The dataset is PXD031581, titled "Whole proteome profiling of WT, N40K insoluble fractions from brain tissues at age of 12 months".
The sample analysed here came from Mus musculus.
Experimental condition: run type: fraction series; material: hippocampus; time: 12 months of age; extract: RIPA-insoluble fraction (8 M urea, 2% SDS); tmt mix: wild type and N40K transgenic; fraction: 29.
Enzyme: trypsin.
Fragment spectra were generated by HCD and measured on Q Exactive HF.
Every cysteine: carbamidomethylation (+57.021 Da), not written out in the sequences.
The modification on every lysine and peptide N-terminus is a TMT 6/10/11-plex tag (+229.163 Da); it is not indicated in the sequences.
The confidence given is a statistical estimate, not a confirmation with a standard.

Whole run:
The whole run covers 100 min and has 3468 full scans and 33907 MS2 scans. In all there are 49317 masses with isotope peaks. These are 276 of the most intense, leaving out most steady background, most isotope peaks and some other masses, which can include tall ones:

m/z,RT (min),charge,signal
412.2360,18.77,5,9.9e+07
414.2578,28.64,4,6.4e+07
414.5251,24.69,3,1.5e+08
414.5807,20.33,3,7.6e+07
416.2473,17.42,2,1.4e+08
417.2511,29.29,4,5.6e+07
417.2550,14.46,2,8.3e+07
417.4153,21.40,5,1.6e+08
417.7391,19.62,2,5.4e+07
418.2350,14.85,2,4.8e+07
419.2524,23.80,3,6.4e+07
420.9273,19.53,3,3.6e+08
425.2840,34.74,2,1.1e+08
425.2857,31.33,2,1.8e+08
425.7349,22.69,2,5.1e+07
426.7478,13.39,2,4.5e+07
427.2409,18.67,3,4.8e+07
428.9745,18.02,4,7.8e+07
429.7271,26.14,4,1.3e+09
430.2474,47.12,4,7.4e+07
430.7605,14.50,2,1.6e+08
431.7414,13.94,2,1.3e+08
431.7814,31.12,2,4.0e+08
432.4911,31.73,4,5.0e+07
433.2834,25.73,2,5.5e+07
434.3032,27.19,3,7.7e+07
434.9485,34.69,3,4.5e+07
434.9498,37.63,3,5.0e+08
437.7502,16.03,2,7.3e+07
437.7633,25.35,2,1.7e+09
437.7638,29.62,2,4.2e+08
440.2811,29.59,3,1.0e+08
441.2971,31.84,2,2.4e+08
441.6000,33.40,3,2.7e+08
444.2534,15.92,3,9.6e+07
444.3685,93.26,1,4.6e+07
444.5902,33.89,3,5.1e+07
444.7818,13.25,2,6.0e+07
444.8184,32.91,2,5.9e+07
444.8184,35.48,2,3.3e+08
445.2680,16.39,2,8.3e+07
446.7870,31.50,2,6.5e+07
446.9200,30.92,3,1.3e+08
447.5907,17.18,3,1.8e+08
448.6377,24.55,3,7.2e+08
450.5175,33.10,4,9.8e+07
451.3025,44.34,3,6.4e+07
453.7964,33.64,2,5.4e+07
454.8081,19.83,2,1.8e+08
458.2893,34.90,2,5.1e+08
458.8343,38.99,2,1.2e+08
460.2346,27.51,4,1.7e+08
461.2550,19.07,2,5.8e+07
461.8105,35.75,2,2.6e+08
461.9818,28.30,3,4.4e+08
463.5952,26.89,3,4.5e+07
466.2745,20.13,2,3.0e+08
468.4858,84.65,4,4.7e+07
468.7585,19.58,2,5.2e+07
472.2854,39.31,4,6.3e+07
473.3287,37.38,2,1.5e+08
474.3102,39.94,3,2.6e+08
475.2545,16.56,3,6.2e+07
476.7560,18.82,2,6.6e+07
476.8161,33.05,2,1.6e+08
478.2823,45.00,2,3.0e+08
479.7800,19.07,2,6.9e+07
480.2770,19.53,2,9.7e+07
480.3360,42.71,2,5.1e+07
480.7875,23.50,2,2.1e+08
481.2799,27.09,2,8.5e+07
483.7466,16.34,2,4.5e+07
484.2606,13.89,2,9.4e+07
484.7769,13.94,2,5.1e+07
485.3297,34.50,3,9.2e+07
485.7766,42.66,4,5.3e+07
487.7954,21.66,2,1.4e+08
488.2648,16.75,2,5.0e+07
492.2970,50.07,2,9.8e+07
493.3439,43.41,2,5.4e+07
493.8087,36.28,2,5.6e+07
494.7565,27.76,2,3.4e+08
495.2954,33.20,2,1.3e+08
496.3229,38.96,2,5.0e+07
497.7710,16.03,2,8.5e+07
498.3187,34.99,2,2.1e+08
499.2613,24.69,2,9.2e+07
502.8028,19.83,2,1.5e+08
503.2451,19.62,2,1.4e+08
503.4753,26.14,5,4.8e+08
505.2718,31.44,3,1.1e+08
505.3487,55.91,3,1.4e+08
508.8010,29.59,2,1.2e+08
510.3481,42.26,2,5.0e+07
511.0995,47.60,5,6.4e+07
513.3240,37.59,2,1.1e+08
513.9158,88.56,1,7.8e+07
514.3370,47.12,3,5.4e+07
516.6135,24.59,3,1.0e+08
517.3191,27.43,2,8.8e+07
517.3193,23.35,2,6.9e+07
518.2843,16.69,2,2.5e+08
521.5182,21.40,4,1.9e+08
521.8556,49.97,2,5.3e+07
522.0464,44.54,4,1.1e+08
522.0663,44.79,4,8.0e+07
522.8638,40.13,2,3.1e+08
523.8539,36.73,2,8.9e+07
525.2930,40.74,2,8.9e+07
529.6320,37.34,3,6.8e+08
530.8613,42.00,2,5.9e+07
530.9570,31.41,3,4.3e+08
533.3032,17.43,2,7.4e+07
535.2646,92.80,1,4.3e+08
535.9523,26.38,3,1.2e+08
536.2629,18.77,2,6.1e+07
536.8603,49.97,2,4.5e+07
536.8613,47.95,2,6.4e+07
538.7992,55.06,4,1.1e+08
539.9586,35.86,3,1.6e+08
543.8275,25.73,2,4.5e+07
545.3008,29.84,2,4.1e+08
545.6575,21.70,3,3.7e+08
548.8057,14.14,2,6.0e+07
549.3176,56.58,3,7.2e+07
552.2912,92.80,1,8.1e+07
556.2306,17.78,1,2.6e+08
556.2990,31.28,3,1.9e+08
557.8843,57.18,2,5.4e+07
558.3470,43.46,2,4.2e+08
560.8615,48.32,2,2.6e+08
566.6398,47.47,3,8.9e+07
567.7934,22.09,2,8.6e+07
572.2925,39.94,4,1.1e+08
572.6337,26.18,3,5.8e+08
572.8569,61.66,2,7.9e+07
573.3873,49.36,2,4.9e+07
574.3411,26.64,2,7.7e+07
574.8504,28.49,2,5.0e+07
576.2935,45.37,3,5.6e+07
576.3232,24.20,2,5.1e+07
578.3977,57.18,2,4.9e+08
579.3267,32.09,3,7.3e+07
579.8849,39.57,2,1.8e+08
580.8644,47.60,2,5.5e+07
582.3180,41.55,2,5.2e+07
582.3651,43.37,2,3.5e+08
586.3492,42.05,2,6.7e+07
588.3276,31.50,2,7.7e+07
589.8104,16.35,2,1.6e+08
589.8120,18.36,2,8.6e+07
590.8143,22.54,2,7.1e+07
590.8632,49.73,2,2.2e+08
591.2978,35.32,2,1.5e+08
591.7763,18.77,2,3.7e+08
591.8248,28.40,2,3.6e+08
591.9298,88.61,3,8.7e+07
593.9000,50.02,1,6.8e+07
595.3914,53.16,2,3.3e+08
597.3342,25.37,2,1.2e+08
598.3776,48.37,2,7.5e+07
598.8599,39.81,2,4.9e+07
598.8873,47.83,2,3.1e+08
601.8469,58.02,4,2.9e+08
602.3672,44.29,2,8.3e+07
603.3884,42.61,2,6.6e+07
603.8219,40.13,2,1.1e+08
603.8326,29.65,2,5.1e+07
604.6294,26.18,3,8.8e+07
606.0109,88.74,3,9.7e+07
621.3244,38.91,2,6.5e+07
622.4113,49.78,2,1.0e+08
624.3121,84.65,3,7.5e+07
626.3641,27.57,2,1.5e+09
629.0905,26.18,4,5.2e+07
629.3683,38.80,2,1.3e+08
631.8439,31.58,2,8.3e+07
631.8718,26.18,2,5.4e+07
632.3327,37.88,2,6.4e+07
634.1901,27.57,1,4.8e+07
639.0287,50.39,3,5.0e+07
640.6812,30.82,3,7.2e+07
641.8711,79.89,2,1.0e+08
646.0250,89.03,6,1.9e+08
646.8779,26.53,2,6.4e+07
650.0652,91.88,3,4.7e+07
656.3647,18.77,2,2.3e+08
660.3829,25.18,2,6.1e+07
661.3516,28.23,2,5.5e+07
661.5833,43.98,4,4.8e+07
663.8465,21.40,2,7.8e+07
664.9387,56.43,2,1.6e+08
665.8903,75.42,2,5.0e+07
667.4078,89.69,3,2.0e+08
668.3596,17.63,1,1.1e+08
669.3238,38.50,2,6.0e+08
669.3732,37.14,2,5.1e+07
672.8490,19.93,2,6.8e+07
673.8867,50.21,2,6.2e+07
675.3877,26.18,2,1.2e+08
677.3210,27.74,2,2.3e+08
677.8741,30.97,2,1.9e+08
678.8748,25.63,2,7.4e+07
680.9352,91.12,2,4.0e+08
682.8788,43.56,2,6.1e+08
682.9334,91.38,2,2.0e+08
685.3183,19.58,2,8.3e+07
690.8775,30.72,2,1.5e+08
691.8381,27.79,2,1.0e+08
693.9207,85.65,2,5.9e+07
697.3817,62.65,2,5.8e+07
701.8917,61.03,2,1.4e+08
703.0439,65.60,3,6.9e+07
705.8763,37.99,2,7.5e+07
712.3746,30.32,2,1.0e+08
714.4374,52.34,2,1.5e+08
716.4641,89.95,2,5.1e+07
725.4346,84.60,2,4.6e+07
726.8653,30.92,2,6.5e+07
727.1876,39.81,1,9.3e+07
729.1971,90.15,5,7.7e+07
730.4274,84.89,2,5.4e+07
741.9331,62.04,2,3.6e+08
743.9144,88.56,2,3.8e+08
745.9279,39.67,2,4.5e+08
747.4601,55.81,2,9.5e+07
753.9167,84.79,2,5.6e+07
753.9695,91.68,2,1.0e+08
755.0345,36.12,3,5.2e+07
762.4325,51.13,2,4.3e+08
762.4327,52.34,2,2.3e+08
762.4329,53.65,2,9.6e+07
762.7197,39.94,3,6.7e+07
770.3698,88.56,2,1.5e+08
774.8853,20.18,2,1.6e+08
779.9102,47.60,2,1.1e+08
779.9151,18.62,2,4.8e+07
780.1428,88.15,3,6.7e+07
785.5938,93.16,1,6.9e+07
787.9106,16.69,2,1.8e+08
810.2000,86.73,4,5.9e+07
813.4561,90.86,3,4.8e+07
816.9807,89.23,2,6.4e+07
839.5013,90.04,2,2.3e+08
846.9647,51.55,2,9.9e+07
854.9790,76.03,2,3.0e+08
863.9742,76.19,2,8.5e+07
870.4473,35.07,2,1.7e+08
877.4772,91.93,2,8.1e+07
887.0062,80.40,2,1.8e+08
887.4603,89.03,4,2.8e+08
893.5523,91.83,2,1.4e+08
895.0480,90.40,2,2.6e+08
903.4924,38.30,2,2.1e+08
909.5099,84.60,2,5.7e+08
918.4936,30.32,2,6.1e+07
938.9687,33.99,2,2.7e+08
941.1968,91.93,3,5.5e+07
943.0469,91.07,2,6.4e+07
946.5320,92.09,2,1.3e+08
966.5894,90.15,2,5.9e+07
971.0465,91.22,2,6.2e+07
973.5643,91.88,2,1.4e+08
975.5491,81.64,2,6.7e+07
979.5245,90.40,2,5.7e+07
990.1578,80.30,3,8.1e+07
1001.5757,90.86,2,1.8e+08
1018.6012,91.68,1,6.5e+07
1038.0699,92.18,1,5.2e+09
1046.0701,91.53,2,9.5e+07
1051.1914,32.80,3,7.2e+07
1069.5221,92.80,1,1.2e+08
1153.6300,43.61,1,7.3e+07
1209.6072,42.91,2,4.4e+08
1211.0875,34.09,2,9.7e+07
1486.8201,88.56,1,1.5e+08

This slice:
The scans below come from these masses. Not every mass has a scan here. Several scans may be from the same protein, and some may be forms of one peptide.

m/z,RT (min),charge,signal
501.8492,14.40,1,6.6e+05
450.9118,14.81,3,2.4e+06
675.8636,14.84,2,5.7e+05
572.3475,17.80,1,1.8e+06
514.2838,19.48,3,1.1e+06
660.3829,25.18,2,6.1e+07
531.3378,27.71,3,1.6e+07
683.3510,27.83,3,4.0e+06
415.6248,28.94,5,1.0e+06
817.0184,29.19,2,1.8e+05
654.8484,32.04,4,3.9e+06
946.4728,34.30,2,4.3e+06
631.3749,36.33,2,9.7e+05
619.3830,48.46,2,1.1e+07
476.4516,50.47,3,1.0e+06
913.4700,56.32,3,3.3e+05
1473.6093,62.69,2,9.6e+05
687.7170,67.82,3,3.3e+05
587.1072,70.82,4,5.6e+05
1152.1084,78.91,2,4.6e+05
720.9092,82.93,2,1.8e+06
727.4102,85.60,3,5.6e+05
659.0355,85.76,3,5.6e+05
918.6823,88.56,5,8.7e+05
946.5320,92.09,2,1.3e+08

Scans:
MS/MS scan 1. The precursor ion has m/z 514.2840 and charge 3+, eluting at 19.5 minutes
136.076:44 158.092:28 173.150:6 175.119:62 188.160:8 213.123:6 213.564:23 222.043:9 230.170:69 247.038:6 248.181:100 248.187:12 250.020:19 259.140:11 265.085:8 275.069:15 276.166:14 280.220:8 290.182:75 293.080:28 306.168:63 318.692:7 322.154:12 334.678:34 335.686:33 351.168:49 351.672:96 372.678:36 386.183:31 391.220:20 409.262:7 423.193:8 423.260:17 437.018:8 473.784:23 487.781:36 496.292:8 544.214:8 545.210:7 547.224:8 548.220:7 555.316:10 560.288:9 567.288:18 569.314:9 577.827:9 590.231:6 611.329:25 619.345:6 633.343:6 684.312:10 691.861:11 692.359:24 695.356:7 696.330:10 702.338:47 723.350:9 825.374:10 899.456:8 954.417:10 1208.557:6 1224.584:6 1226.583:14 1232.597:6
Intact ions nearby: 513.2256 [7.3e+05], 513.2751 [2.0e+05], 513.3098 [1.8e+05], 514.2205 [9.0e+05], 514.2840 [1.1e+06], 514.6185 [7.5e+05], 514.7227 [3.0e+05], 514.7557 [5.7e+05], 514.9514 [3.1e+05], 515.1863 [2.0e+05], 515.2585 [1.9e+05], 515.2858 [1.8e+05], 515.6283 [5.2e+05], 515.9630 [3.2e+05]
Proposed sequence: KEEEYQTR
Assignment confidence: near certain
From: Regulating synaptic membrane exocytosis 1 (Rims1, F6VBV0)
Fragment ions: 136.076 immonium Y, 158.092 y1-NH3, 175.119 y1, 230.170 cleaved tag, 259.140 y2-NH3, 276.166 y2, 423.260 b3 2+, 487.781 b4 2+, 567.288 y4, 569.314 b5 2+, 633.343 b6 2+, 696.330 y5, 825.374 y6, 954.417 y7

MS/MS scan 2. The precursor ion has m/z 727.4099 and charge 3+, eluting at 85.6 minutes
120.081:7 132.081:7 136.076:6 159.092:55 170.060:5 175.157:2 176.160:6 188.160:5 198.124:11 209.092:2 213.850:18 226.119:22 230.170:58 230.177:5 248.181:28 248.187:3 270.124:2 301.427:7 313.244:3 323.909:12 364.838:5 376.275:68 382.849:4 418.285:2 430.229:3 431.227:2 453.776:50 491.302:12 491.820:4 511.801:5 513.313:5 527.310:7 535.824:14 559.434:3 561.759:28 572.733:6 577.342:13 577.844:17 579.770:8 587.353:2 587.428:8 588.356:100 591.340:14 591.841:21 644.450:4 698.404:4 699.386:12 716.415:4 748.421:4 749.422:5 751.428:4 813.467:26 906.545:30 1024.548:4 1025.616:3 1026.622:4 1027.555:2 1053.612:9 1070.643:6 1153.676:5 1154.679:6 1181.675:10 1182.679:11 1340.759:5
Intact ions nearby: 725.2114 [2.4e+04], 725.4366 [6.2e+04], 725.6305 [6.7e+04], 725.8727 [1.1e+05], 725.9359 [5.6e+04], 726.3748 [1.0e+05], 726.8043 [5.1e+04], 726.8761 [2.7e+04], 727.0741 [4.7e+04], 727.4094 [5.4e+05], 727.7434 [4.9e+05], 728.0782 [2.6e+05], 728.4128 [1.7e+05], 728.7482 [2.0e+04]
Proposed sequence: KGFDFQWPQPDK
Assignment confidence: near certain
From: Regulator of nonsense transcripts 1 (Upf1, Q9EPU0)
Fragment ions: 120.081 immonium F, 159.092 immonium W, 198.124 internal PQ-CO, 226.119 internal PQ, 230.170 cleaved tag, 376.275 y1, 453.776 b4 2+, 491.302 y2, 527.310 b5 2+, 559.434 a1, 587.428 b1, 588.356 y3, 591.340 b6 2+, 644.450 b2, 698.404 y4-H2O, 699.386 y4-NH3, 716.415 y4, 813.467 y5, 906.545 b4, 1025.616 a5, 1026.622 a5 isotope, 1053.612 b5, 1153.676 a6, 1154.679 a6 isotope, 1181.675 b6, 1182.679 b6 isotope

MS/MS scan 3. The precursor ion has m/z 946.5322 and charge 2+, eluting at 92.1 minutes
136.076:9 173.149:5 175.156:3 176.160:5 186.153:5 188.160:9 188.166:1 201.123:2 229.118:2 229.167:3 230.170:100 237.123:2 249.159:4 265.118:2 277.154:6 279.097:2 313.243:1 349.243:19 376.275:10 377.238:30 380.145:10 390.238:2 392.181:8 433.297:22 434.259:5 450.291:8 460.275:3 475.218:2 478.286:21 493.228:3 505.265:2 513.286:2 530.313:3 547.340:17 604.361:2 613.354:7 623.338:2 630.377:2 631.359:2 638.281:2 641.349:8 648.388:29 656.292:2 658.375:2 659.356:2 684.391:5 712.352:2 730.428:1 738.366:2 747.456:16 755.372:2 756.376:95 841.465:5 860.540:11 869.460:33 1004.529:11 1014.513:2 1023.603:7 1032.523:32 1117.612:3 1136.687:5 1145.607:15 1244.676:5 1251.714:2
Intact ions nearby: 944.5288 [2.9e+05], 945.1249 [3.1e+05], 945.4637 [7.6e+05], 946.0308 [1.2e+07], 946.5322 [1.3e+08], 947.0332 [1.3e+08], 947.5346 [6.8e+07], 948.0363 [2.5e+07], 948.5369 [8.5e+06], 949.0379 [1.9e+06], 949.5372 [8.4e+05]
Proposed sequence: FTYDLYLVTNGK
Assignment confidence: near certain
From: Glutamate receptor ionotropic, NMDA 2B (Grin2b, Q01097) (or a close relative)
Fragment ions: 136.076 immonium Y, 201.123 internal VT, 229.118 internal DL, 230.170 cleaved tag, 237.123 internal TY-CO, 249.159 internal LY-CO, 265.118 internal TY, 277.154 internal LY, 279.097 internal YD, 349.243 a1, 376.275 y1, 377.238 b1, 380.145 internal TYD, 390.238 internal LYL, 392.181 internal YDL, 433.297 y2, 450.291 a2, 460.275 b2-H2O, 478.286 b2, 493.228 internal TYDL, 505.265 internal DLYL, 530.313 y3-NH3, 547.340 y3, 613.354 a3, 623.338 b3-H2O, 630.377 y4-H2O, 631.359 y4-NH3, 641.349 b3, 648.388 y4, 730.428 y5-NH3, 738.366 b4-H2O, 747.456 y5, 756.376 b4, 841.465 a5, 860.540 y6, 869.460 b5, 1004.529 a6, 1014.513 b6-H2O, 1023.603 y7, 1032.523 b6, 1117.612 a7, 1136.687 y8, 1145.607 b7, 1244.676 b8, 1251.714 y9

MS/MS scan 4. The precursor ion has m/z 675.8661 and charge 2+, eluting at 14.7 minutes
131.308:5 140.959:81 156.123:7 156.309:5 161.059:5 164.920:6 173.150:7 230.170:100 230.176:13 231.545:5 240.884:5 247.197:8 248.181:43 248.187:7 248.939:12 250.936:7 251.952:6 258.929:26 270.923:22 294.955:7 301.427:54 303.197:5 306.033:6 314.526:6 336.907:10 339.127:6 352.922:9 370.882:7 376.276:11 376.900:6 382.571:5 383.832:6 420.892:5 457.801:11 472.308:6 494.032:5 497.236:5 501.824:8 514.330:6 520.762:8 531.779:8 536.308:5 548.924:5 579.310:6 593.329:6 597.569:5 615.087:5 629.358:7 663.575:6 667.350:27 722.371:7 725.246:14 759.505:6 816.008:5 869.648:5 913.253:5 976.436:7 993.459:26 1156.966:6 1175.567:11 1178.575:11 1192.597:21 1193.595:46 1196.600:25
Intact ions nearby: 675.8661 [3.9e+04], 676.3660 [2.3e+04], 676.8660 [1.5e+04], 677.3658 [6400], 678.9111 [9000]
Proposed sequence: AGRDEGCK
Assignment confidence: very likely
From: Glutamate receptor ionotropic, NMDA 2B (Grin2b, Q01097) (or a close relative)
Fragment ions: 230.170 cleaved tag, 376.276 y1, 514.330 b3, 536.308 y2, 593.329 y3, 629.358 b4, 667.350 parent-NH3 2+, 722.371 y4

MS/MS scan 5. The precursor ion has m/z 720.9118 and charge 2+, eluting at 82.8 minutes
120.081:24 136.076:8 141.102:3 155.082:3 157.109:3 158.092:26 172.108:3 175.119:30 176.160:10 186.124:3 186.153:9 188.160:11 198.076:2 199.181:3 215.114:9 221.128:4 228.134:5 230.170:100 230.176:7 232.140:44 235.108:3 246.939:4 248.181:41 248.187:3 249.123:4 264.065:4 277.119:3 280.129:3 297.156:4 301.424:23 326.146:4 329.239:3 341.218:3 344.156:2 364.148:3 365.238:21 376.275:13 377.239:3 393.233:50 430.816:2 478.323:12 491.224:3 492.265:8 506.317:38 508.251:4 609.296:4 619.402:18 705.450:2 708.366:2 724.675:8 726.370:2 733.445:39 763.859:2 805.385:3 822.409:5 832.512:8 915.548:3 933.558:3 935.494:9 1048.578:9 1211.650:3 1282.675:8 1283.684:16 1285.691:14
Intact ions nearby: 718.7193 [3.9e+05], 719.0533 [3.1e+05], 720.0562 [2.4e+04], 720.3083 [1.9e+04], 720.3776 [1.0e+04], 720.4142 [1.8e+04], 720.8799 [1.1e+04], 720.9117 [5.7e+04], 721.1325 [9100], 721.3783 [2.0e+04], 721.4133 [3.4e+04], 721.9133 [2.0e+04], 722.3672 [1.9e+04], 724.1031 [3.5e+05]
Proposed sequence: YLINVTFEGR
Assignment confidence: very likely
From: Glutamate receptor ionotropic, NMDA 2B (Grin2b, Q01097)
Fragment ions: 120.081 immonium F, 136.076 immonium Y, 157.109 y1-H2O, 158.092 y1-NH3, 175.119 y1, 215.114 y2-NH3, 221.128 internal TF-CO, 228.134 internal IN, 230.170 cleaved tag, 232.140 y2, 249.123 internal TF, 277.119 internal FE, 341.218 internal LIN, 344.156 y3-NH3, 365.238 a1, 393.233 b1, 478.323 a2, 491.224 y4-NH3, 506.317 b2, 508.251 y4, 609.296 y5, 619.402 b3, 705.450 a4, 708.366 y6, 733.445 b4, 805.385 y7-NH3, 822.409 y7, 832.512 b5, 915.548 b6-H2O, 933.558 b6, 935.494 y8, 1048.578 y9

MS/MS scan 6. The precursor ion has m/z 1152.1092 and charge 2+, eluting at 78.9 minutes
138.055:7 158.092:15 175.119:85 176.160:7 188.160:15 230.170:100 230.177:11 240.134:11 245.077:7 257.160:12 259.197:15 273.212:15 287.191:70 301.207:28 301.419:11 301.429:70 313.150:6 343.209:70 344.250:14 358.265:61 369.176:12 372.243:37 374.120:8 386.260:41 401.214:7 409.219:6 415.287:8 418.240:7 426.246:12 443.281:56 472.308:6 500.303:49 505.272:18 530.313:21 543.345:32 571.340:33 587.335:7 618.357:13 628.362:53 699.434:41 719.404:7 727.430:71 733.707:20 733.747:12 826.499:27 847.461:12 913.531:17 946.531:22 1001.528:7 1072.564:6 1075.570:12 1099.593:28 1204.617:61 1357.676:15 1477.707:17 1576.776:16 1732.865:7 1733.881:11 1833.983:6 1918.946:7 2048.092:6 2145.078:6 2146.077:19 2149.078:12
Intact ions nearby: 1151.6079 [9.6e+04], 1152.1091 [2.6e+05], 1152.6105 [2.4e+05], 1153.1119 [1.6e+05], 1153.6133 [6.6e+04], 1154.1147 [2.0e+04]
Proposed sequence: GVGGAGVVSADEEVQTLSGSVR
Assignment confidence: near certain
From: Sphingosine-1-phosphate transporter SPNS2 (Spns2, Q91VM4)
Fragment ions: 158.092 y1-NH3, 175.119 y1, 230.170 cleaved tag, 245.077 internal DE, 257.160 y2-NH3, 259.197 a1, 287.191 b1, 343.209 y3-H2O, 358.265 a2, 374.120 internal DEE, 386.260 b2, 401.214 y4-NH3, 415.287 a3, 418.240 y4, 443.281 b3, 472.308 a4, 500.303 b4, 505.272 y5, 543.345 a5, 571.340 b5, 618.357 y6, 628.362 b6, 699.434 a7, 719.404 y7, 727.430 b7, 826.499 b8, 847.461 y8, 913.531 b9, 946.531 y9, 1075.570 y10, 1099.593 b11, 1204.617 y11, 1357.676 b13, 1477.707 y14, 1576.776 y15, 1732.865 y17, 1733.881 y17 isotope

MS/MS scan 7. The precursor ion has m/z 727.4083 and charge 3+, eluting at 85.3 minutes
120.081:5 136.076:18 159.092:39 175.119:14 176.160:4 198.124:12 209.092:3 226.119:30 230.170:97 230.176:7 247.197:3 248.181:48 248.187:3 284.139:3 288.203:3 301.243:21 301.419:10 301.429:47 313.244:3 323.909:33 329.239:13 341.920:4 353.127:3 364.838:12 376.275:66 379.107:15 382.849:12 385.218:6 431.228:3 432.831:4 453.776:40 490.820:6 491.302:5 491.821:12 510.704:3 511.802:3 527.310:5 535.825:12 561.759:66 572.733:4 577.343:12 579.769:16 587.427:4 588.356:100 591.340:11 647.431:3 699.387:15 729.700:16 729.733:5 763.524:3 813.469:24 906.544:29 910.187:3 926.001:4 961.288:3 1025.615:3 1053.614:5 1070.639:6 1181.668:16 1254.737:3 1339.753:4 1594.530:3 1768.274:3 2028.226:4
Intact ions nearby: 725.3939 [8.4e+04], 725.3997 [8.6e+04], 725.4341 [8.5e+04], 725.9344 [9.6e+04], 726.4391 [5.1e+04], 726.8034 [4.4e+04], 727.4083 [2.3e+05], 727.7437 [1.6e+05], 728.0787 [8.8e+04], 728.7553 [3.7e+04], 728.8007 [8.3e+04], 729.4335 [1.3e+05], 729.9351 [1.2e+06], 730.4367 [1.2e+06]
Same precursor as scan 2 and at about the same time. Recurring here: that scan's b5, b5 2+, b6, b6 2+, y1, y2, y3 and y5.
Proposed sequence: KGFDFQWPQPDK
Assignment confidence: near certain
From: Regulator of nonsense transcripts 1 (Upf1, Q9EPU0)
Fragment ions: 120.081 immonium F, 159.092 immonium W, 230.170 cleaved tag, 376.275 y1, 453.776 b4 2+, 491.302 y2, 527.310 b5 2+, 587.427 b1, 588.356 y3, 591.340 b6 2+, 699.387 y4-NH3, 763.524 a3, 813.469 y5, 906.544 b4, 1025.615 a5, 1053.614 b5, 1181.668 b6

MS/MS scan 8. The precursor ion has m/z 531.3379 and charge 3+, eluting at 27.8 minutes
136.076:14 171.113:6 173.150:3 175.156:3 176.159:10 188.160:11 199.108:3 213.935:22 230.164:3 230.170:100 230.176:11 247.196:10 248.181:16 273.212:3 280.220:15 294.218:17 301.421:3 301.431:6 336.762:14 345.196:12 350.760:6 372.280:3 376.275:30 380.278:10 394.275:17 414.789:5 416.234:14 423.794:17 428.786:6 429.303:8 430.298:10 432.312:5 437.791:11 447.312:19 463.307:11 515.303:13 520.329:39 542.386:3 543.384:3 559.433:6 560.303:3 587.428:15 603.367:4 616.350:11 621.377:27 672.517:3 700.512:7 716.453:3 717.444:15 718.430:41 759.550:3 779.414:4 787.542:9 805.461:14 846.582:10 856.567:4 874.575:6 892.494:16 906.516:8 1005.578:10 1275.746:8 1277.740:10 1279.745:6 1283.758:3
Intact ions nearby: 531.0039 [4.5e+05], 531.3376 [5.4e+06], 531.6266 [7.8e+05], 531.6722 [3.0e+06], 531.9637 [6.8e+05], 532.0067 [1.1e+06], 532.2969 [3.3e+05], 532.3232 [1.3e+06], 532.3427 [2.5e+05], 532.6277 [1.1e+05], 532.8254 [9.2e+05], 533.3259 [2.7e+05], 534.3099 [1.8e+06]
Proposed sequence: KISSPTGSK
Assignment confidence: near certain
From: Prohibitin-2 (Phb2, O35129)
Fragment ions: 171.113 internal PT-CO, 199.108 internal PT, 230.170 cleaved tag, 294.218 b1 2+, 350.760 b2 2+, 376.275 y1, 394.275 b3 2+, 428.786 b4-H2O 2+, 437.791 b4 2+, 463.307 y2, 520.329 y3, 559.433 a1, 587.428 b1, 603.367 y4-H2O, 621.377 y4, 672.517 a2, 700.512 b2, 718.430 y5, 759.550 a3, 787.542 b3, 805.461 y6, 846.582 a4, 856.567 b4-H2O, 874.575 b4, 892.494 y7, 1005.578 y8

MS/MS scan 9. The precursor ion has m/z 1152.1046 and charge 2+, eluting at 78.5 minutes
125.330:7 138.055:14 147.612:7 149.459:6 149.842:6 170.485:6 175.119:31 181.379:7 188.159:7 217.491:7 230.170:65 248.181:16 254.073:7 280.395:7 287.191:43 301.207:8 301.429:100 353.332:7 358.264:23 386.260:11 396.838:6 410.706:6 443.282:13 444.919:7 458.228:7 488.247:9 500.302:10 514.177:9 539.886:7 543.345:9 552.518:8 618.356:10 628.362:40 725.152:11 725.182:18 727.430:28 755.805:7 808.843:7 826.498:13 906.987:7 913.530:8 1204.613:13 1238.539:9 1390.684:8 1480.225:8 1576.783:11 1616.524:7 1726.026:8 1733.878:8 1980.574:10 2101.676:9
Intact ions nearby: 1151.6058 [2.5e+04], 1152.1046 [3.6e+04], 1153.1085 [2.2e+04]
Same precursor as scan 6 and at about the same time. Recurring here: that scan's b6, b7, b8, b9, y1, y6, y11 and y15.
Proposed sequence: GVGGAGVVSADEEVQTLSGSVR
Assignment confidence: near certain
From: Sphingosine-1-phosphate transporter SPNS2 (Spns2, Q91VM4)
Fragment ions: 175.119 y1, 230.170 cleaved tag, 287.191 b1, 358.264 a2, 386.260 b2, 443.282 b3, 458.228 internal EVQT, 488.247 y5-NH3, 500.302 b4, 618.356 y6, 628.362 b6, 727.430 b7, 826.498 b8, 913.530 b9, 1204.613 y11, 1390.684 y13, 1576.783 y15

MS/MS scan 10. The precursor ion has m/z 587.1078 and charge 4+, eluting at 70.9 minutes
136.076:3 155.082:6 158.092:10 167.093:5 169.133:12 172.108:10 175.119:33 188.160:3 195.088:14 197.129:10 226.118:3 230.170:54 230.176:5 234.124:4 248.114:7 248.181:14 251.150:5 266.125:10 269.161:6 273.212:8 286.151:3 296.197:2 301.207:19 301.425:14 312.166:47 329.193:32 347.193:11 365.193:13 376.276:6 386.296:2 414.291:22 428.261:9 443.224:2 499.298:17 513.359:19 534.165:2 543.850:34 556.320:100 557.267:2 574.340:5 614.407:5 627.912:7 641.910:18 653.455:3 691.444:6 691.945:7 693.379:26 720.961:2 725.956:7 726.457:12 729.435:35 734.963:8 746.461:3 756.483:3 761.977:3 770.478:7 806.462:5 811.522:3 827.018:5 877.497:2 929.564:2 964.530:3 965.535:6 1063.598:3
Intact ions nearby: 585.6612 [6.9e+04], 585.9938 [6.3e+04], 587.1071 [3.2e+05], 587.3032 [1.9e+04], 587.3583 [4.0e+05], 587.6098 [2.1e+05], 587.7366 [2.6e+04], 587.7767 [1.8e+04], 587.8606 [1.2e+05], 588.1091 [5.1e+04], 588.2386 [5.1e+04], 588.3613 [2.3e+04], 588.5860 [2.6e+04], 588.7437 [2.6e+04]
Proposed sequence: ALVTN[+0.9840]KPVVSALHGAVPGR
Assignment confidence: near certain
From: Glutamate receptor ionotropic, NMDA 2B (Grin2b, Q01097)
Fragment ions: 155.082 internal PG, 158.092 y1-NH3, 167.093 internal HG-CO, 169.133 internal PV-CO, 175.119 y1, 195.088 internal HG, 197.129 internal PV, 230.170 cleaved tag, 251.150 internal LH, 266.125 internal HGA, 273.212 a1, 296.197 internal PVV, 301.207 b1, 312.166 y3-NH3, 329.193 y3, 347.193 y7 2+, 365.193 internal HGAV, 386.296 a2, 414.291 b2, 428.261 y4, 499.298 y5, 513.359 b3, 543.850 b6 2+, 556.320 y6, 574.340 internal TN[+0.9840]K, 614.407 b4, 641.910 b8 2+, 653.455 internal KPVV, 691.444 b9 2+, 691.945 b9 2+ isotope, 693.379 y7, 725.956 b10-H2O 2+, 726.457 b10-H2O 2+ isotope, 729.435 b5, 734.963 b10 2+, 770.478 b11 2+, 806.462 y8, 827.018 b12 2+, 877.497 y9, 964.530 y10, 1063.598 y11

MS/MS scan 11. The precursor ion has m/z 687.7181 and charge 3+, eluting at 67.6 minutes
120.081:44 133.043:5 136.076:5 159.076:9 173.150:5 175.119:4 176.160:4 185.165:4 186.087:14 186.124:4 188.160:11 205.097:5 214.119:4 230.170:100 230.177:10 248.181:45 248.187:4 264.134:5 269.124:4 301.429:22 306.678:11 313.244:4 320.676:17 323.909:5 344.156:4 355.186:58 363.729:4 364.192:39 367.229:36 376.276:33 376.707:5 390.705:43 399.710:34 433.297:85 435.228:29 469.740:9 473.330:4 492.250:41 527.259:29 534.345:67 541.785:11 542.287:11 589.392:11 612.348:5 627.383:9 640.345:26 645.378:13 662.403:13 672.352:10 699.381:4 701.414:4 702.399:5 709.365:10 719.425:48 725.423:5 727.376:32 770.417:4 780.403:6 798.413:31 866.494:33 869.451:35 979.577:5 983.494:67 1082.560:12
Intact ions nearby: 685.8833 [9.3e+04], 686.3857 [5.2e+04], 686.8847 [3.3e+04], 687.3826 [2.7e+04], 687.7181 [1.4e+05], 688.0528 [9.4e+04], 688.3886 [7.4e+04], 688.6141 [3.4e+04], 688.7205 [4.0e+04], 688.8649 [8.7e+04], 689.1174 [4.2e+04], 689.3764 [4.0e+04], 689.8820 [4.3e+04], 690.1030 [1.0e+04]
Proposed sequence: HCLSAANVIFGQTGK
Assignment confidence: near certain
From: KIF-binding protein (Kifbp, Q6ZPU9)
Fragment ions: 120.081 immonium F, 133.043 immonium C(cam), 159.076 internal SA, 186.087 internal AN, 186.124 internal NV-CO, 205.097 internal FG, 214.119 internal NV, 230.170 cleaved tag, 264.134 b2 2+, 320.676 b3 2+, 344.156 internal SAAN, 355.186 b4-H2O 2+, 364.192 b4 2+, 367.229 b1, 376.276 y1, 390.705 b5-H2O 2+, 399.710 b5 2+, 433.297 y2, 435.228 b6 2+, 492.250 b7 2+, 527.259 b2, 534.345 y3, 541.785 b8 2+, 542.287 b8 2+ isotope, 612.348 a3, 640.345 b3, 645.378 y4-NH3, 662.403 y4, 699.381 a4, 701.414 y5-H2O, 702.399 y5-NH3, 709.365 b4-H2O, 719.425 y5, 727.376 b4, 770.417 a5, 780.403 b5-H2O, 798.413 b5, 866.494 y6, 869.451 b6, 979.577 y7, 983.494 b7, 1082.560 b8

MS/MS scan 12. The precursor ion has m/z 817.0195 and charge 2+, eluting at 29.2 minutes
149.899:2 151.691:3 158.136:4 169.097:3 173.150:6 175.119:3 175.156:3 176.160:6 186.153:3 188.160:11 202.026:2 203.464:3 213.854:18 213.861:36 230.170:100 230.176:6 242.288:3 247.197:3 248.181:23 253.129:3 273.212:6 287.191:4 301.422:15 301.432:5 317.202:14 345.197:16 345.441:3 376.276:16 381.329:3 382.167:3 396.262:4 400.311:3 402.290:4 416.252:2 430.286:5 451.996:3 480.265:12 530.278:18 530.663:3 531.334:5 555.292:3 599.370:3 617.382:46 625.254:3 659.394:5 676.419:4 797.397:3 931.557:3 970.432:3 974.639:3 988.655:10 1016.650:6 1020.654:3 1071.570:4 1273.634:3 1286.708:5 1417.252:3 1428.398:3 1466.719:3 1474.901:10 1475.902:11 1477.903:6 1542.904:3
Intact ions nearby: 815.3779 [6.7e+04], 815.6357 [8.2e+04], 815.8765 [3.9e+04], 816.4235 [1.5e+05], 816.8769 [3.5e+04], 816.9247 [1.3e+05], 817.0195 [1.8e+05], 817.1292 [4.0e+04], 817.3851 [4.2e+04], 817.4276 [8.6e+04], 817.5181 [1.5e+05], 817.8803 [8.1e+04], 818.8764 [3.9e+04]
Proposed sequence: SLTQKPGSK
Assignment confidence: near certain
From: Regulating synaptic membrane exocytosis 1 (Rims1, F6VBV0)
Fragment ions: 230.170 cleaved tag, 317.202 b1, 376.276 y1, 402.290 a2, 430.286 b2, 531.334 b3, 599.370 y4-H2O, 617.382 y4, 659.394 b4, 974.639 y5, 988.655 a5, 1016.650 b5

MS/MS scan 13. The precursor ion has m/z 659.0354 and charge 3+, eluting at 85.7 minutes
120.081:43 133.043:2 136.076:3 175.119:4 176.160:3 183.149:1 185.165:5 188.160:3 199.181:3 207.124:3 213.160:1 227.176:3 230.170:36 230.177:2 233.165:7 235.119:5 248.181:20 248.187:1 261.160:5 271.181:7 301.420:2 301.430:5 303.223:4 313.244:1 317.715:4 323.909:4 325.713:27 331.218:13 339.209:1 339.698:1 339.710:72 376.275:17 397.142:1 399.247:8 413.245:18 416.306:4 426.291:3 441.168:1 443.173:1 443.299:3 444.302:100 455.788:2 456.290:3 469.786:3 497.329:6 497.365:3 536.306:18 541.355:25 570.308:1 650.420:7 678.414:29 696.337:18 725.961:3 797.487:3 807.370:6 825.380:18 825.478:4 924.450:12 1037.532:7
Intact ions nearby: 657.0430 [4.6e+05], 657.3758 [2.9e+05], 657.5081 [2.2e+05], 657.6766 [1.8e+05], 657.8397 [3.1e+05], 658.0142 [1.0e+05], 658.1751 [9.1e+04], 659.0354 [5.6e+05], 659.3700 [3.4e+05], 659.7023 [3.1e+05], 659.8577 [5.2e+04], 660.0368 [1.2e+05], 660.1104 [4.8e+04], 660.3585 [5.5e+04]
Proposed sequence: TLPHFILVECCK
Assignment confidence: near certain
From: Phosphatidylinositol 4,5-bisphosphate 3-kinase catalytic subunit beta isoform (Pik3cb, Q8BTI9)
Fragment ions: 120.081 immonium F, 133.043 immonium C(cam), 185.165 internal LV-CO, 199.181 internal IL-CO, 207.124 internal PH-CO, 213.160 internal LV, 227.176 internal IL, 230.170 cleaved tag, 233.165 internal FI-CO, 235.119 internal PH, 261.160 internal FI, 303.223 a1, 331.218 b1, 339.710 b4 2+, 376.275 y1, 413.245 b5 2+, 416.306 a2, 426.291 b2-H2O, 444.302 b2, 469.786 b6 2+, 536.306 y2, 541.355 b3, 650.420 a4, 678.414 b4, 696.337 y3, 797.487 a5, 807.370 y4-H2O, 825.380 y4, 825.478 b5, 924.450 y5, 1037.532 y6

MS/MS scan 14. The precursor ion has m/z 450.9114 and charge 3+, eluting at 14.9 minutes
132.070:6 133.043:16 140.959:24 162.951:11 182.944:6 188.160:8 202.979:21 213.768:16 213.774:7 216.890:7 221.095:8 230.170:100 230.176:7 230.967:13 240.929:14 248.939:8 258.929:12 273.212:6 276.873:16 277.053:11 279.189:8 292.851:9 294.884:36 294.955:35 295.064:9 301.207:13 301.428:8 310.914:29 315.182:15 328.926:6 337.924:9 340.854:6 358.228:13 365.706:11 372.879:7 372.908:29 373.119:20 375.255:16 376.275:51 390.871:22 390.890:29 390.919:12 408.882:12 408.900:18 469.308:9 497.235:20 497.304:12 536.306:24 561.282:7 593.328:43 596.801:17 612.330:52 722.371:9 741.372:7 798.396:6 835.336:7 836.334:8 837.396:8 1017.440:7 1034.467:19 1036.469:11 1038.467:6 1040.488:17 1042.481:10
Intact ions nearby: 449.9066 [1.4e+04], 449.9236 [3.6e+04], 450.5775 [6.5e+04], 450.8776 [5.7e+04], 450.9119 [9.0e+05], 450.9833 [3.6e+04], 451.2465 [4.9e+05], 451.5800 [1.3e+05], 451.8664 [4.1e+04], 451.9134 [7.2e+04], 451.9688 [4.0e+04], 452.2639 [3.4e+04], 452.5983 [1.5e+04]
Same neutral mass as scan 4, in a different charge state and at about the same time. The peaks in common include that scan's y1, y2, y3 and y4.
Proposed sequence: AGRDEGCK
Assignment confidence: near certain
From: Glutamate receptor ionotropic, NMDA 2B (Grin2b, Q01097) (or a close relative)
Fragment ions: 133.043 immonium C(cam), 230.170 cleaved tag, 273.212 a1, 301.207 b1, 315.182 b4 2+, 358.228 b2, 376.275 y1, 497.304 b3-NH3, 536.306 y2, 593.328 y3, 612.330 b4-NH3, 722.371 y4, 741.372 b5-NH3, 798.396 b6-NH3, 837.396 y5

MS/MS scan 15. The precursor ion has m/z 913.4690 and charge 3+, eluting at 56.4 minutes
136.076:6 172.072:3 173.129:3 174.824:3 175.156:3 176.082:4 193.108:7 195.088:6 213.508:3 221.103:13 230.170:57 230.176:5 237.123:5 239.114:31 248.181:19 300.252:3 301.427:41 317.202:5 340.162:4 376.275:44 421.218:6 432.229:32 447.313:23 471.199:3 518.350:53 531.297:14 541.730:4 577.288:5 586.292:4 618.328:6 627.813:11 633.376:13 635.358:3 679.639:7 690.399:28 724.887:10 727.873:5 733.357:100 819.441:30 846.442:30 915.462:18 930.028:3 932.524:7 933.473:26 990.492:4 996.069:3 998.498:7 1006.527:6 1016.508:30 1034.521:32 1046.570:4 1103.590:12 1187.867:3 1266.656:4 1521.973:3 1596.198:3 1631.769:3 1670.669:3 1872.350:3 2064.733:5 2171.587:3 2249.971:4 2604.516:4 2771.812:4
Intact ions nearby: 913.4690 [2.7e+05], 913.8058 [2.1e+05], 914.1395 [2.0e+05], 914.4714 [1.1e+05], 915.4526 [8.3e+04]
Proposed sequence: SDVSDISTHTVTYGNIEGN[+0.9840]AAK
Assignment confidence: near certain
From: Glutamate receptor ionotropic, NMDA 2B (Grin2b, Q01097)
Fragment ions: 136.076 immonium Y, 172.072 internal GN, 221.103 internal TH-H2O, 230.170 cleaved tag, 239.114 internal TH, 317.202 b1, 340.162 internal THT, 376.275 y1, 432.229 b2, 447.313 y2, 518.350 y3, 531.297 b3, 577.288 b9-H2O 2+, 586.292 b9 2+, 618.328 b4, 627.813 b10-H2O 2+, 633.376 y4, 690.399 y5, 724.887 y12-H2O 2+, 727.873 b12-H2O 2+, 733.357 b5, 819.441 y6, 846.442 b6, 915.462 b7-H2O, 932.524 y7, 933.473 b7, 1006.527 a8, 1016.508 b8-H2O, 1034.521 b8, 1046.570 y8, 1103.590 y9, 1266.656 y10

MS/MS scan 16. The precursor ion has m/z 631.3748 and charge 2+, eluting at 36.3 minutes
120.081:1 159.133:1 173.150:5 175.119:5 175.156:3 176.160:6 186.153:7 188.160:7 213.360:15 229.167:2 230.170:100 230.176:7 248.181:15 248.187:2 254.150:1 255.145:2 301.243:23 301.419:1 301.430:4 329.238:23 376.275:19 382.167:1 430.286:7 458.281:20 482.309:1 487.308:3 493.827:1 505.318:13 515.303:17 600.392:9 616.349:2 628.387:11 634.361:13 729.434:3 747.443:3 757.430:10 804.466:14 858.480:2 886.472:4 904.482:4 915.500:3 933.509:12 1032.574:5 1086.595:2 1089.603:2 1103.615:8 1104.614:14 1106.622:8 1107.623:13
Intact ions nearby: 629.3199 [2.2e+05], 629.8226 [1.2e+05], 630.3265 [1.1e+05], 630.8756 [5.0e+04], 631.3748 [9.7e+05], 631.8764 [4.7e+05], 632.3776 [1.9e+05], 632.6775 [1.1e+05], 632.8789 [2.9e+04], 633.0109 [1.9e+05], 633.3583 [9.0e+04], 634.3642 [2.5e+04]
Proposed sequence: VEGIEEK
Assignment confidence: near certain
From: Paralemmin-3 (Palm3, A2TJV2)
Fragment ions: 230.170 cleaved tag, 301.243 a1, 329.238 b1, 376.275 y1, 430.286 a2, 458.281 b2, 487.308 a3, 505.318 y2, 515.303 b3, 600.392 a4, 616.349 y3-H2O, 628.387 b4, 634.361 y3, 729.434 y4-H2O, 747.443 y4, 757.430 b5, 804.466 y5, 858.480 a6, 886.472 b6, 915.500 y6-H2O, 933.509 y6

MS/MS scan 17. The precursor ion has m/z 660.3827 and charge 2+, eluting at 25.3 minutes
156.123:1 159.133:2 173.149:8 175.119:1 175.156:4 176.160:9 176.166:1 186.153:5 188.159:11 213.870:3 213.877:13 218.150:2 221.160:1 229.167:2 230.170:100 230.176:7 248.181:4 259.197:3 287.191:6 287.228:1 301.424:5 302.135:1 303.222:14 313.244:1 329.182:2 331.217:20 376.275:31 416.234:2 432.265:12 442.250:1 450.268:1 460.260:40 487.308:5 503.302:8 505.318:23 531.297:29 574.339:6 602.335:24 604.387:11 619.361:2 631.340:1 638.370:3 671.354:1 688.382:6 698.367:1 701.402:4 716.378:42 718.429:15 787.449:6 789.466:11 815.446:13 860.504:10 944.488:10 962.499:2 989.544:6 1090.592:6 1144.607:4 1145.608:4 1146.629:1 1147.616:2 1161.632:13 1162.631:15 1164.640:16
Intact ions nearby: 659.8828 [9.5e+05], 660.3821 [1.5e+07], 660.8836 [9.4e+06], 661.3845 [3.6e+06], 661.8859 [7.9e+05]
Proposed sequence: TEAANVEK
Assignment confidence: near certain
From: Regulator of nonsense transcripts 1 (Upf1, Q9EPU0)
Fragment ions: 230.170 cleaved tag, 303.222 a1, 331.217 b1, 376.275 y1, 432.265 a2, 442.250 b2-H2O, 460.260 b2, 487.308 y2-H2O, 503.302 a3, 505.318 y2, 531.297 b3, 574.339 a4, 602.335 b4, 604.387 y3, 688.382 a5, 698.367 b5-H2O, 701.402 y4-NH3, 716.378 b5, 718.429 y4, 787.449 a6, 789.466 y5, 815.446 b6, 860.504 y6, 944.488 b7, 989.544 y7

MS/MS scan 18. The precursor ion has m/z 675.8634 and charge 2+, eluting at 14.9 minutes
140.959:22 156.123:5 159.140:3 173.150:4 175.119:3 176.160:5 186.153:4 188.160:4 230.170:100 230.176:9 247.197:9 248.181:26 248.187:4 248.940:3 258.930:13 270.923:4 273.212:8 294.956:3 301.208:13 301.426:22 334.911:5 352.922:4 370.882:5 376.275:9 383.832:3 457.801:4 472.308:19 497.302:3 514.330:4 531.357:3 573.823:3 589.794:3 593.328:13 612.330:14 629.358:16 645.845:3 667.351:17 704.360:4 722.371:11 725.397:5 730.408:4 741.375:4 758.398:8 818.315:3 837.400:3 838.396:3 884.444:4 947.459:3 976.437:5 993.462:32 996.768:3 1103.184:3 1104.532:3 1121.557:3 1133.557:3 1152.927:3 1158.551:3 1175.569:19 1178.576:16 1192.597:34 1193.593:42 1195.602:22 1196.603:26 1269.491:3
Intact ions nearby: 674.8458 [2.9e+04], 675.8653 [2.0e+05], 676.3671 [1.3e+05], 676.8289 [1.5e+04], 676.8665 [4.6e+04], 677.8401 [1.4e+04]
Same neutral mass as scan 14, at another charge and at about the same time. Shared peaks include scan 14's b1, y1, y3, y4 and y5.
Proposed sequence: AGRDEGCK
Assignment confidence: near certain
From: Glutamate receptor ionotropic, NMDA 2B (Grin2b, Q01097) (or a close relative)
Fragment ions: 230.170 cleaved tag, 273.212 a1, 301.208 b1, 376.275 y1, 497.302 b3-NH3, 514.330 b3, 593.328 y3, 612.330 b4-NH3, 629.358 b4, 667.351 parent-NH3 2+, 704.360 y4-H2O, 722.371 y4, 730.408 a5, 741.375 b5-NH3, 758.398 b5, 837.400 y5, 838.396 y5 isotope

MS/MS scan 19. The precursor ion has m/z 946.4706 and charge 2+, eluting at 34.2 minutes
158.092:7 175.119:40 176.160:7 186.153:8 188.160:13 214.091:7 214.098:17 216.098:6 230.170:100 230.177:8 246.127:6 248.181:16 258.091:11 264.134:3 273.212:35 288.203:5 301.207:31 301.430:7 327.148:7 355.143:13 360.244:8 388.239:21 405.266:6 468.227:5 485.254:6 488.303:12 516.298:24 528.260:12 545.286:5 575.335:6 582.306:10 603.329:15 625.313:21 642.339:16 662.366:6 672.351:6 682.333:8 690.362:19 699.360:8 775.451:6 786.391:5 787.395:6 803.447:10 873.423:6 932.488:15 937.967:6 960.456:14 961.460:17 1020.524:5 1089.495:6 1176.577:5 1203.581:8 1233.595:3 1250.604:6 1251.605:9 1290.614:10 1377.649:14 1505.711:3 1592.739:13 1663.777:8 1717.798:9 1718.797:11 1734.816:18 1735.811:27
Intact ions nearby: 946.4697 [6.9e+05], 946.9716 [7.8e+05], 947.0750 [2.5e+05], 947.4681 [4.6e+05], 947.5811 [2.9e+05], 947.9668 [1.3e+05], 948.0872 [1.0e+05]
Proposed sequence: ASQSSLESSSGPPCIR
Assignment confidence: near certain
From: Regulating synaptic membrane exocytosis 1 (Rims1, F6VBV0)
Fragment ions: 158.092 y1-NH3, 175.119 y1, 216.098 internal SQ, 230.170 cleaved tag, 258.091 internal PC, 273.212 a1, 288.203 y2, 301.207 b1, 355.143 internal PPC, 360.244 a2, 388.239 b2, 468.227 internal PPCI, 488.303 a3, 516.298 b3, 528.260 y4-NH3, 545.286 y4, 575.335 a4, 603.329 b4, 625.313 y5-NH3, 642.339 y5, 662.366 a5, 672.351 b5-H2O, 682.333 y6-NH3, 690.362 b5, 699.360 y6, 775.451 a6, 786.391 y7, 803.447 b6, 873.423 y8, 932.488 b7, 937.967 parent-NH3 2+, 960.456 y9, 1089.495 y10, 1250.604 b11, 1251.605 b11 isotope

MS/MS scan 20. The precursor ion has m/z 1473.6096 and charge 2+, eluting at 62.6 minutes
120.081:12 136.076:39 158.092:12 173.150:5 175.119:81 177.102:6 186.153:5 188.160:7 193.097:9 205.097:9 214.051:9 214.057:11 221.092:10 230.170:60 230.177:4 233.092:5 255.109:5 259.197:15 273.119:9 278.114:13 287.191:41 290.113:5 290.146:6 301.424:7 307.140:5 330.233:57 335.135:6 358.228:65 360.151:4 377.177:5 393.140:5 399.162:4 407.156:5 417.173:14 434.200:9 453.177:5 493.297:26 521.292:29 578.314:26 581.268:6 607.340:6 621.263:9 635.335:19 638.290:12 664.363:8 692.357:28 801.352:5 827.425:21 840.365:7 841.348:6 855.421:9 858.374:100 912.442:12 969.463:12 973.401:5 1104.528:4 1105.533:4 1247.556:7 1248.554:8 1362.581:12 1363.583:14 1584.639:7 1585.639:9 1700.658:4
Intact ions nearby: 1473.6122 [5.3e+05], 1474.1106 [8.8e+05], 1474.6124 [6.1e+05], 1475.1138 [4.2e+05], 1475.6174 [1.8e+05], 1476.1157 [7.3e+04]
Proposed sequence: GAYGGGYGGYDDYNGYNDGYGFGSDR
Assignment confidence: near certain
From: Heterogeneous nuclear ribonucleoprotein H (Hnrnph1, O35737)
Fragment ions: 120.081 immonium F, 136.076 immonium Y, 158.092 y1-NH3, 175.119 y1, 177.102 internal GF-CO, 193.097 internal YG-CO, 205.097 internal GF, 221.092 internal YG, 230.170 cleaved tag, 259.197 a1, 273.119 y2-NH3, 278.114 internal YN, 287.191 b1, 290.146 y2, 330.233 a2, 335.135 internal YNG, 358.228 b2, 360.151 y3-NH3, 377.177 y3, 393.140 internal DYN, 407.156 internal FGSD, 417.173 y4-NH3, 434.200 y4, 493.297 a3, 521.292 b3, 578.314 b4, 581.268 y5, 607.340 a5, 621.263 y6-NH3, 635.335 b5, 638.290 y6, 664.363 a6, 692.357 b6, 801.352 y7, 827.425 a7, 840.365 y8-H2O, 841.348 y8-NH3, 855.421 b7, 858.374 y8, 912.442 b8, 969.463 b9, 973.401 y9, 1247.556 b11, 1248.554 b11 isotope, 1362.581 b12, 1363.583 b12 isotope, 1584.639 y14, 1585.639 y14 isotope

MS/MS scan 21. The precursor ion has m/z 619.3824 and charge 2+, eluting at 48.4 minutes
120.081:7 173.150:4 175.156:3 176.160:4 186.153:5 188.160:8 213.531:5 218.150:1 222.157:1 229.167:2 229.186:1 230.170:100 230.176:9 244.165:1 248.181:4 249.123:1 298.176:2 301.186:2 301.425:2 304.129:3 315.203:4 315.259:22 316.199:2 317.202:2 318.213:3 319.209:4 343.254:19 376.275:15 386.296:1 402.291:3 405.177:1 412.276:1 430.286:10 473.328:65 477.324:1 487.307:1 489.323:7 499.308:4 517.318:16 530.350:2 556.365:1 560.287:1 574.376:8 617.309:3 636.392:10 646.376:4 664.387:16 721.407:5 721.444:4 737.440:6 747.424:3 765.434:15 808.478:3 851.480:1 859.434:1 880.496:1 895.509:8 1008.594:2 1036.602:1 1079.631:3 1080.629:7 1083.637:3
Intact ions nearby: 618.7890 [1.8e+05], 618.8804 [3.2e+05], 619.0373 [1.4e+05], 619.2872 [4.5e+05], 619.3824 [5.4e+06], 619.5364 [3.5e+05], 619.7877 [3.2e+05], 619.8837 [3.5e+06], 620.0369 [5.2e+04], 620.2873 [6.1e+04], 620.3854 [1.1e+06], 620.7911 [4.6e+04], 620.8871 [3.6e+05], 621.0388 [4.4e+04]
Proposed sequence: ISSFTPK
Assignment confidence: near certain
From: Regulating synaptic membrane exocytosis 1 (Rims1, F6VBV0)
Fragment ions: 120.081 immonium F, 230.170 cleaved tag, 249.123 internal FT, 315.259 a1, 343.254 b1, 376.275 y1, 402.291 a2, 412.276 b2-H2O, 430.286 b2, 473.328 y2, 489.323 a3, 499.308 b3-H2O, 517.318 b3, 556.365 y3-H2O, 574.376 y3, 636.392 a4, 646.376 b4-H2O, 664.387 b4, 721.444 y4, 737.440 a5, 747.424 b5-H2O, 765.434 b5, 808.478 y5, 895.509 y6

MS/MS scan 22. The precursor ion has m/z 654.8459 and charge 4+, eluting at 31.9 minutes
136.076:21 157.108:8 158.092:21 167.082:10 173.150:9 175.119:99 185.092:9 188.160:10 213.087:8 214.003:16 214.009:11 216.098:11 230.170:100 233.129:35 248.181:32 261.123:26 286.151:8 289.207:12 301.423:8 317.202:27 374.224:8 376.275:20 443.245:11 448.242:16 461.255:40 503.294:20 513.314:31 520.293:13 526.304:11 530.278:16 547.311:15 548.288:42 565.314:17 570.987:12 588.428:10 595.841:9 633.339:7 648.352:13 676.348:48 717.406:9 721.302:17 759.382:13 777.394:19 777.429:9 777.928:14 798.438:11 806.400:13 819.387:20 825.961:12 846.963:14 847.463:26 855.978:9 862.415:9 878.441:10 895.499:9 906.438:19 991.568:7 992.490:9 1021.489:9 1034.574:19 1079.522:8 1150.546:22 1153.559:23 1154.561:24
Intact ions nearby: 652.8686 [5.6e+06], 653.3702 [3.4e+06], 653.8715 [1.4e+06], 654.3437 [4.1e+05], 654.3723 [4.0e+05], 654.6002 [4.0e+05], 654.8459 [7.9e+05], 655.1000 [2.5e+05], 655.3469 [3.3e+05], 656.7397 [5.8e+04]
Proposed sequence: SGSSQTEPYLERPSPTRPLQR isolated at M+1
Assignment confidence: very likely
From: DENN domain-containing protein 4B (Dennd4b, Q3U1Y4)
Fragment ions: 136.076 immonium Y, 157.108 y1-H2O, 158.092 y1-NH3, 167.082 internal PS-H2O, 175.119 y1, 185.092 internal PS, 216.098 internal SQ, 230.170 cleaved tag, 233.129 internal PY-CO, 261.123 internal PY, 286.151 y2-NH3, 289.207 a1, 317.202 b1, 374.224 b2, 443.245 b3-H2O, 461.255 b3, 513.314 y4, 520.293 a4, 526.304 y9 2+, 530.278 b4-H2O, 548.288 b4, 595.841 y10-NH3 2+, 648.352 a5, 676.348 b5, 759.382 b6-H2O, 777.394 b6, 798.438 y13-NH3 2+, 846.963 y14-NH3 2+, 847.463 y14-NH3 2+ isotope, 878.441 a7, 906.438 b7, 1034.574 y9-NH3

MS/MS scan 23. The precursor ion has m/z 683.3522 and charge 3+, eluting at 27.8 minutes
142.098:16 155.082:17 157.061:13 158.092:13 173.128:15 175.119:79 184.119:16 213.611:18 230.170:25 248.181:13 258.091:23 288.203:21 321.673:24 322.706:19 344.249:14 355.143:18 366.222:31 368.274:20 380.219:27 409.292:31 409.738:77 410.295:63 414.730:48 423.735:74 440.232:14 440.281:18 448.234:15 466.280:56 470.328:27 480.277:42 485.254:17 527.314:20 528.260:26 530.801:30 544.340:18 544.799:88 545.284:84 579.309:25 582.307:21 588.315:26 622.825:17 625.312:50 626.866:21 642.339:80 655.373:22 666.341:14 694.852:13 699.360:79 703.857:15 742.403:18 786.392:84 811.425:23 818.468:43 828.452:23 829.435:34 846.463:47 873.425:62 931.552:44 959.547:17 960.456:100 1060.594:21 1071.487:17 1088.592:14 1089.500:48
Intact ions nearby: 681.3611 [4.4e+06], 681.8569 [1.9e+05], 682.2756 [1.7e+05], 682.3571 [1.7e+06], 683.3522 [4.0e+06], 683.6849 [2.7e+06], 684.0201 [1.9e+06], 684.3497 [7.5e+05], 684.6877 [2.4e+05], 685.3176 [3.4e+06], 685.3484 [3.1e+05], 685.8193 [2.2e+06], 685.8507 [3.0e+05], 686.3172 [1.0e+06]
Against scan 19, this peptide measures about 156.11 Da heavier. Shared peaks include that scan's y2, y4, y5, y6, y7, y8, y9 and y10. Moved by the same mass: that scan's b2 to 544.340 (b3 here), b5 to 846.463 (b6 here), b6 to 959.547 (b7 here), b7 to 1088.592 (b8 here).
Proposed sequence: RASQSSLESSSGPPCIR
Assignment confidence: near certain
From: Regulating synaptic membrane exocytosis 1 (Rims1, F6VBV0)
Fragment ions: 155.082 internal GP, 158.092 y1-NH3, 175.119 y1, 230.170 cleaved tag, 258.091 internal PC, 288.203 y2, 321.673 y5 2+, 355.143 internal PPC, 380.219 b5 2+, 414.730 b6-H2O 2+, 423.735 b6 2+, 440.281 b2-NH3, 448.234 y3, 480.277 b7 2+, 527.314 b3-NH3, 528.260 y4-NH3, 544.340 b3, 544.799 b8 2+, 545.284 y4, 579.309 b9-H2O 2+, 588.315 b9 2+, 622.825 b10-H2O 2+, 625.312 y5-NH3, 642.339 y5, 655.373 b4-NH3, 666.341 b11-H2O 2+, 694.852 b12-H2O 2+, 699.360 y6, 703.857 b12 2+, 742.403 b5-NH3, 786.392 y7, 818.468 a6, 828.452 b6-H2O, 829.435 b6-NH3, 846.463 b6, 873.425 y8, 931.552 a7, 959.547 b7, 960.456 y9, 1060.594 a8, 1071.487 y10-H2O, 1088.592 b8, 1089.500 y10

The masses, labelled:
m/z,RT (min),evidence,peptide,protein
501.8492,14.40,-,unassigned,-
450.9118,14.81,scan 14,AGRDEGCK,Grin2b (or a close relative)
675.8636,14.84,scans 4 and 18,AGRDEGCK,Grin2b (or a close relative)
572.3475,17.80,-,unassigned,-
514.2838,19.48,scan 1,KEEEYQTR,Rims1
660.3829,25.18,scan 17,TEAANVEK,Upf1
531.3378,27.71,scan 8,KISSPTGSK,Phb2
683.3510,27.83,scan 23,RASQSSLESSSGPPCIR,Rims1
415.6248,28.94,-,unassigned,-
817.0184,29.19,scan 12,SLTQKPGSK,Rims1
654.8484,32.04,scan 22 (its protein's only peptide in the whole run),SGSSQTEPYLERPSPTRPLQR isolated at M+1,Dennd4b (rests on one peptide)
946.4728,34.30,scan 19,ASQSSLESSSGPPCIR,Rims1
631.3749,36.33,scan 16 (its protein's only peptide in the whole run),VEGIEEK,Palm3 (rests on one peptide)
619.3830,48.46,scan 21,ISSFTPK,Rims1
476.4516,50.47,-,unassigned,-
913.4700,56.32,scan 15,SDVSDISTHTVTYGNIEGN[+0.9840]AAK,Grin2b
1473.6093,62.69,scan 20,GAYGGGYGGYDDYNGYNDGYGFGSDR,Hnrnph1
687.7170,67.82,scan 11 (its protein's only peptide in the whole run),HCLSAANVIFGQTGK,Kifbp (rests on one peptide)
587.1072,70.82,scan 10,ALVTN[+0.9840]KPVVSALHGAVPGR,Grin2b
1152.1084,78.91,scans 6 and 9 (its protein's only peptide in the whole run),GVGGAGVVSADEEVQTLSGSVR,Spns2 (rests on one peptide)
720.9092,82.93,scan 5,YLINVTFEGR,Grin2b
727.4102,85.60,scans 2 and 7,KGFDFQWPQPDK,Upf1
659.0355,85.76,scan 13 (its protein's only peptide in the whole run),TLPHFILVECCK,Pik3cb (rests on one peptide)
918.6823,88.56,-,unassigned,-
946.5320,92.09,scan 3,FTYDLYLVTNGK,Grin2b (or a close relative)

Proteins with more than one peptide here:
- Scans 1, 12, 19, 21 and 23: 5 peptides of Regulating synaptic membrane exocytosis 1 (Rims1, F6VBV0). These scans cover residues 369-376, 1350-1356, 1536-1544 and 1649-1665 of its 1666 residues.
- Scans 2, 7 and 17: 2 peptides of Regulator of nonsense transcripts 1 (Upf1, Q9EPU0). These scans cover residues 739-750 and 774-781 of its 1124 residues.
- Scans 3, 4, 5, 10, 14, 15 and 18: 5 peptides of Glutamate receptor ionotropic, NMDA 2B (Grin2b, Q01097). These scans cover residues 338-347, 474-485, 740-747, 1058-1079 and 1421-1439 of its 1482 residues. 2 of the peptides could also come from a close relative.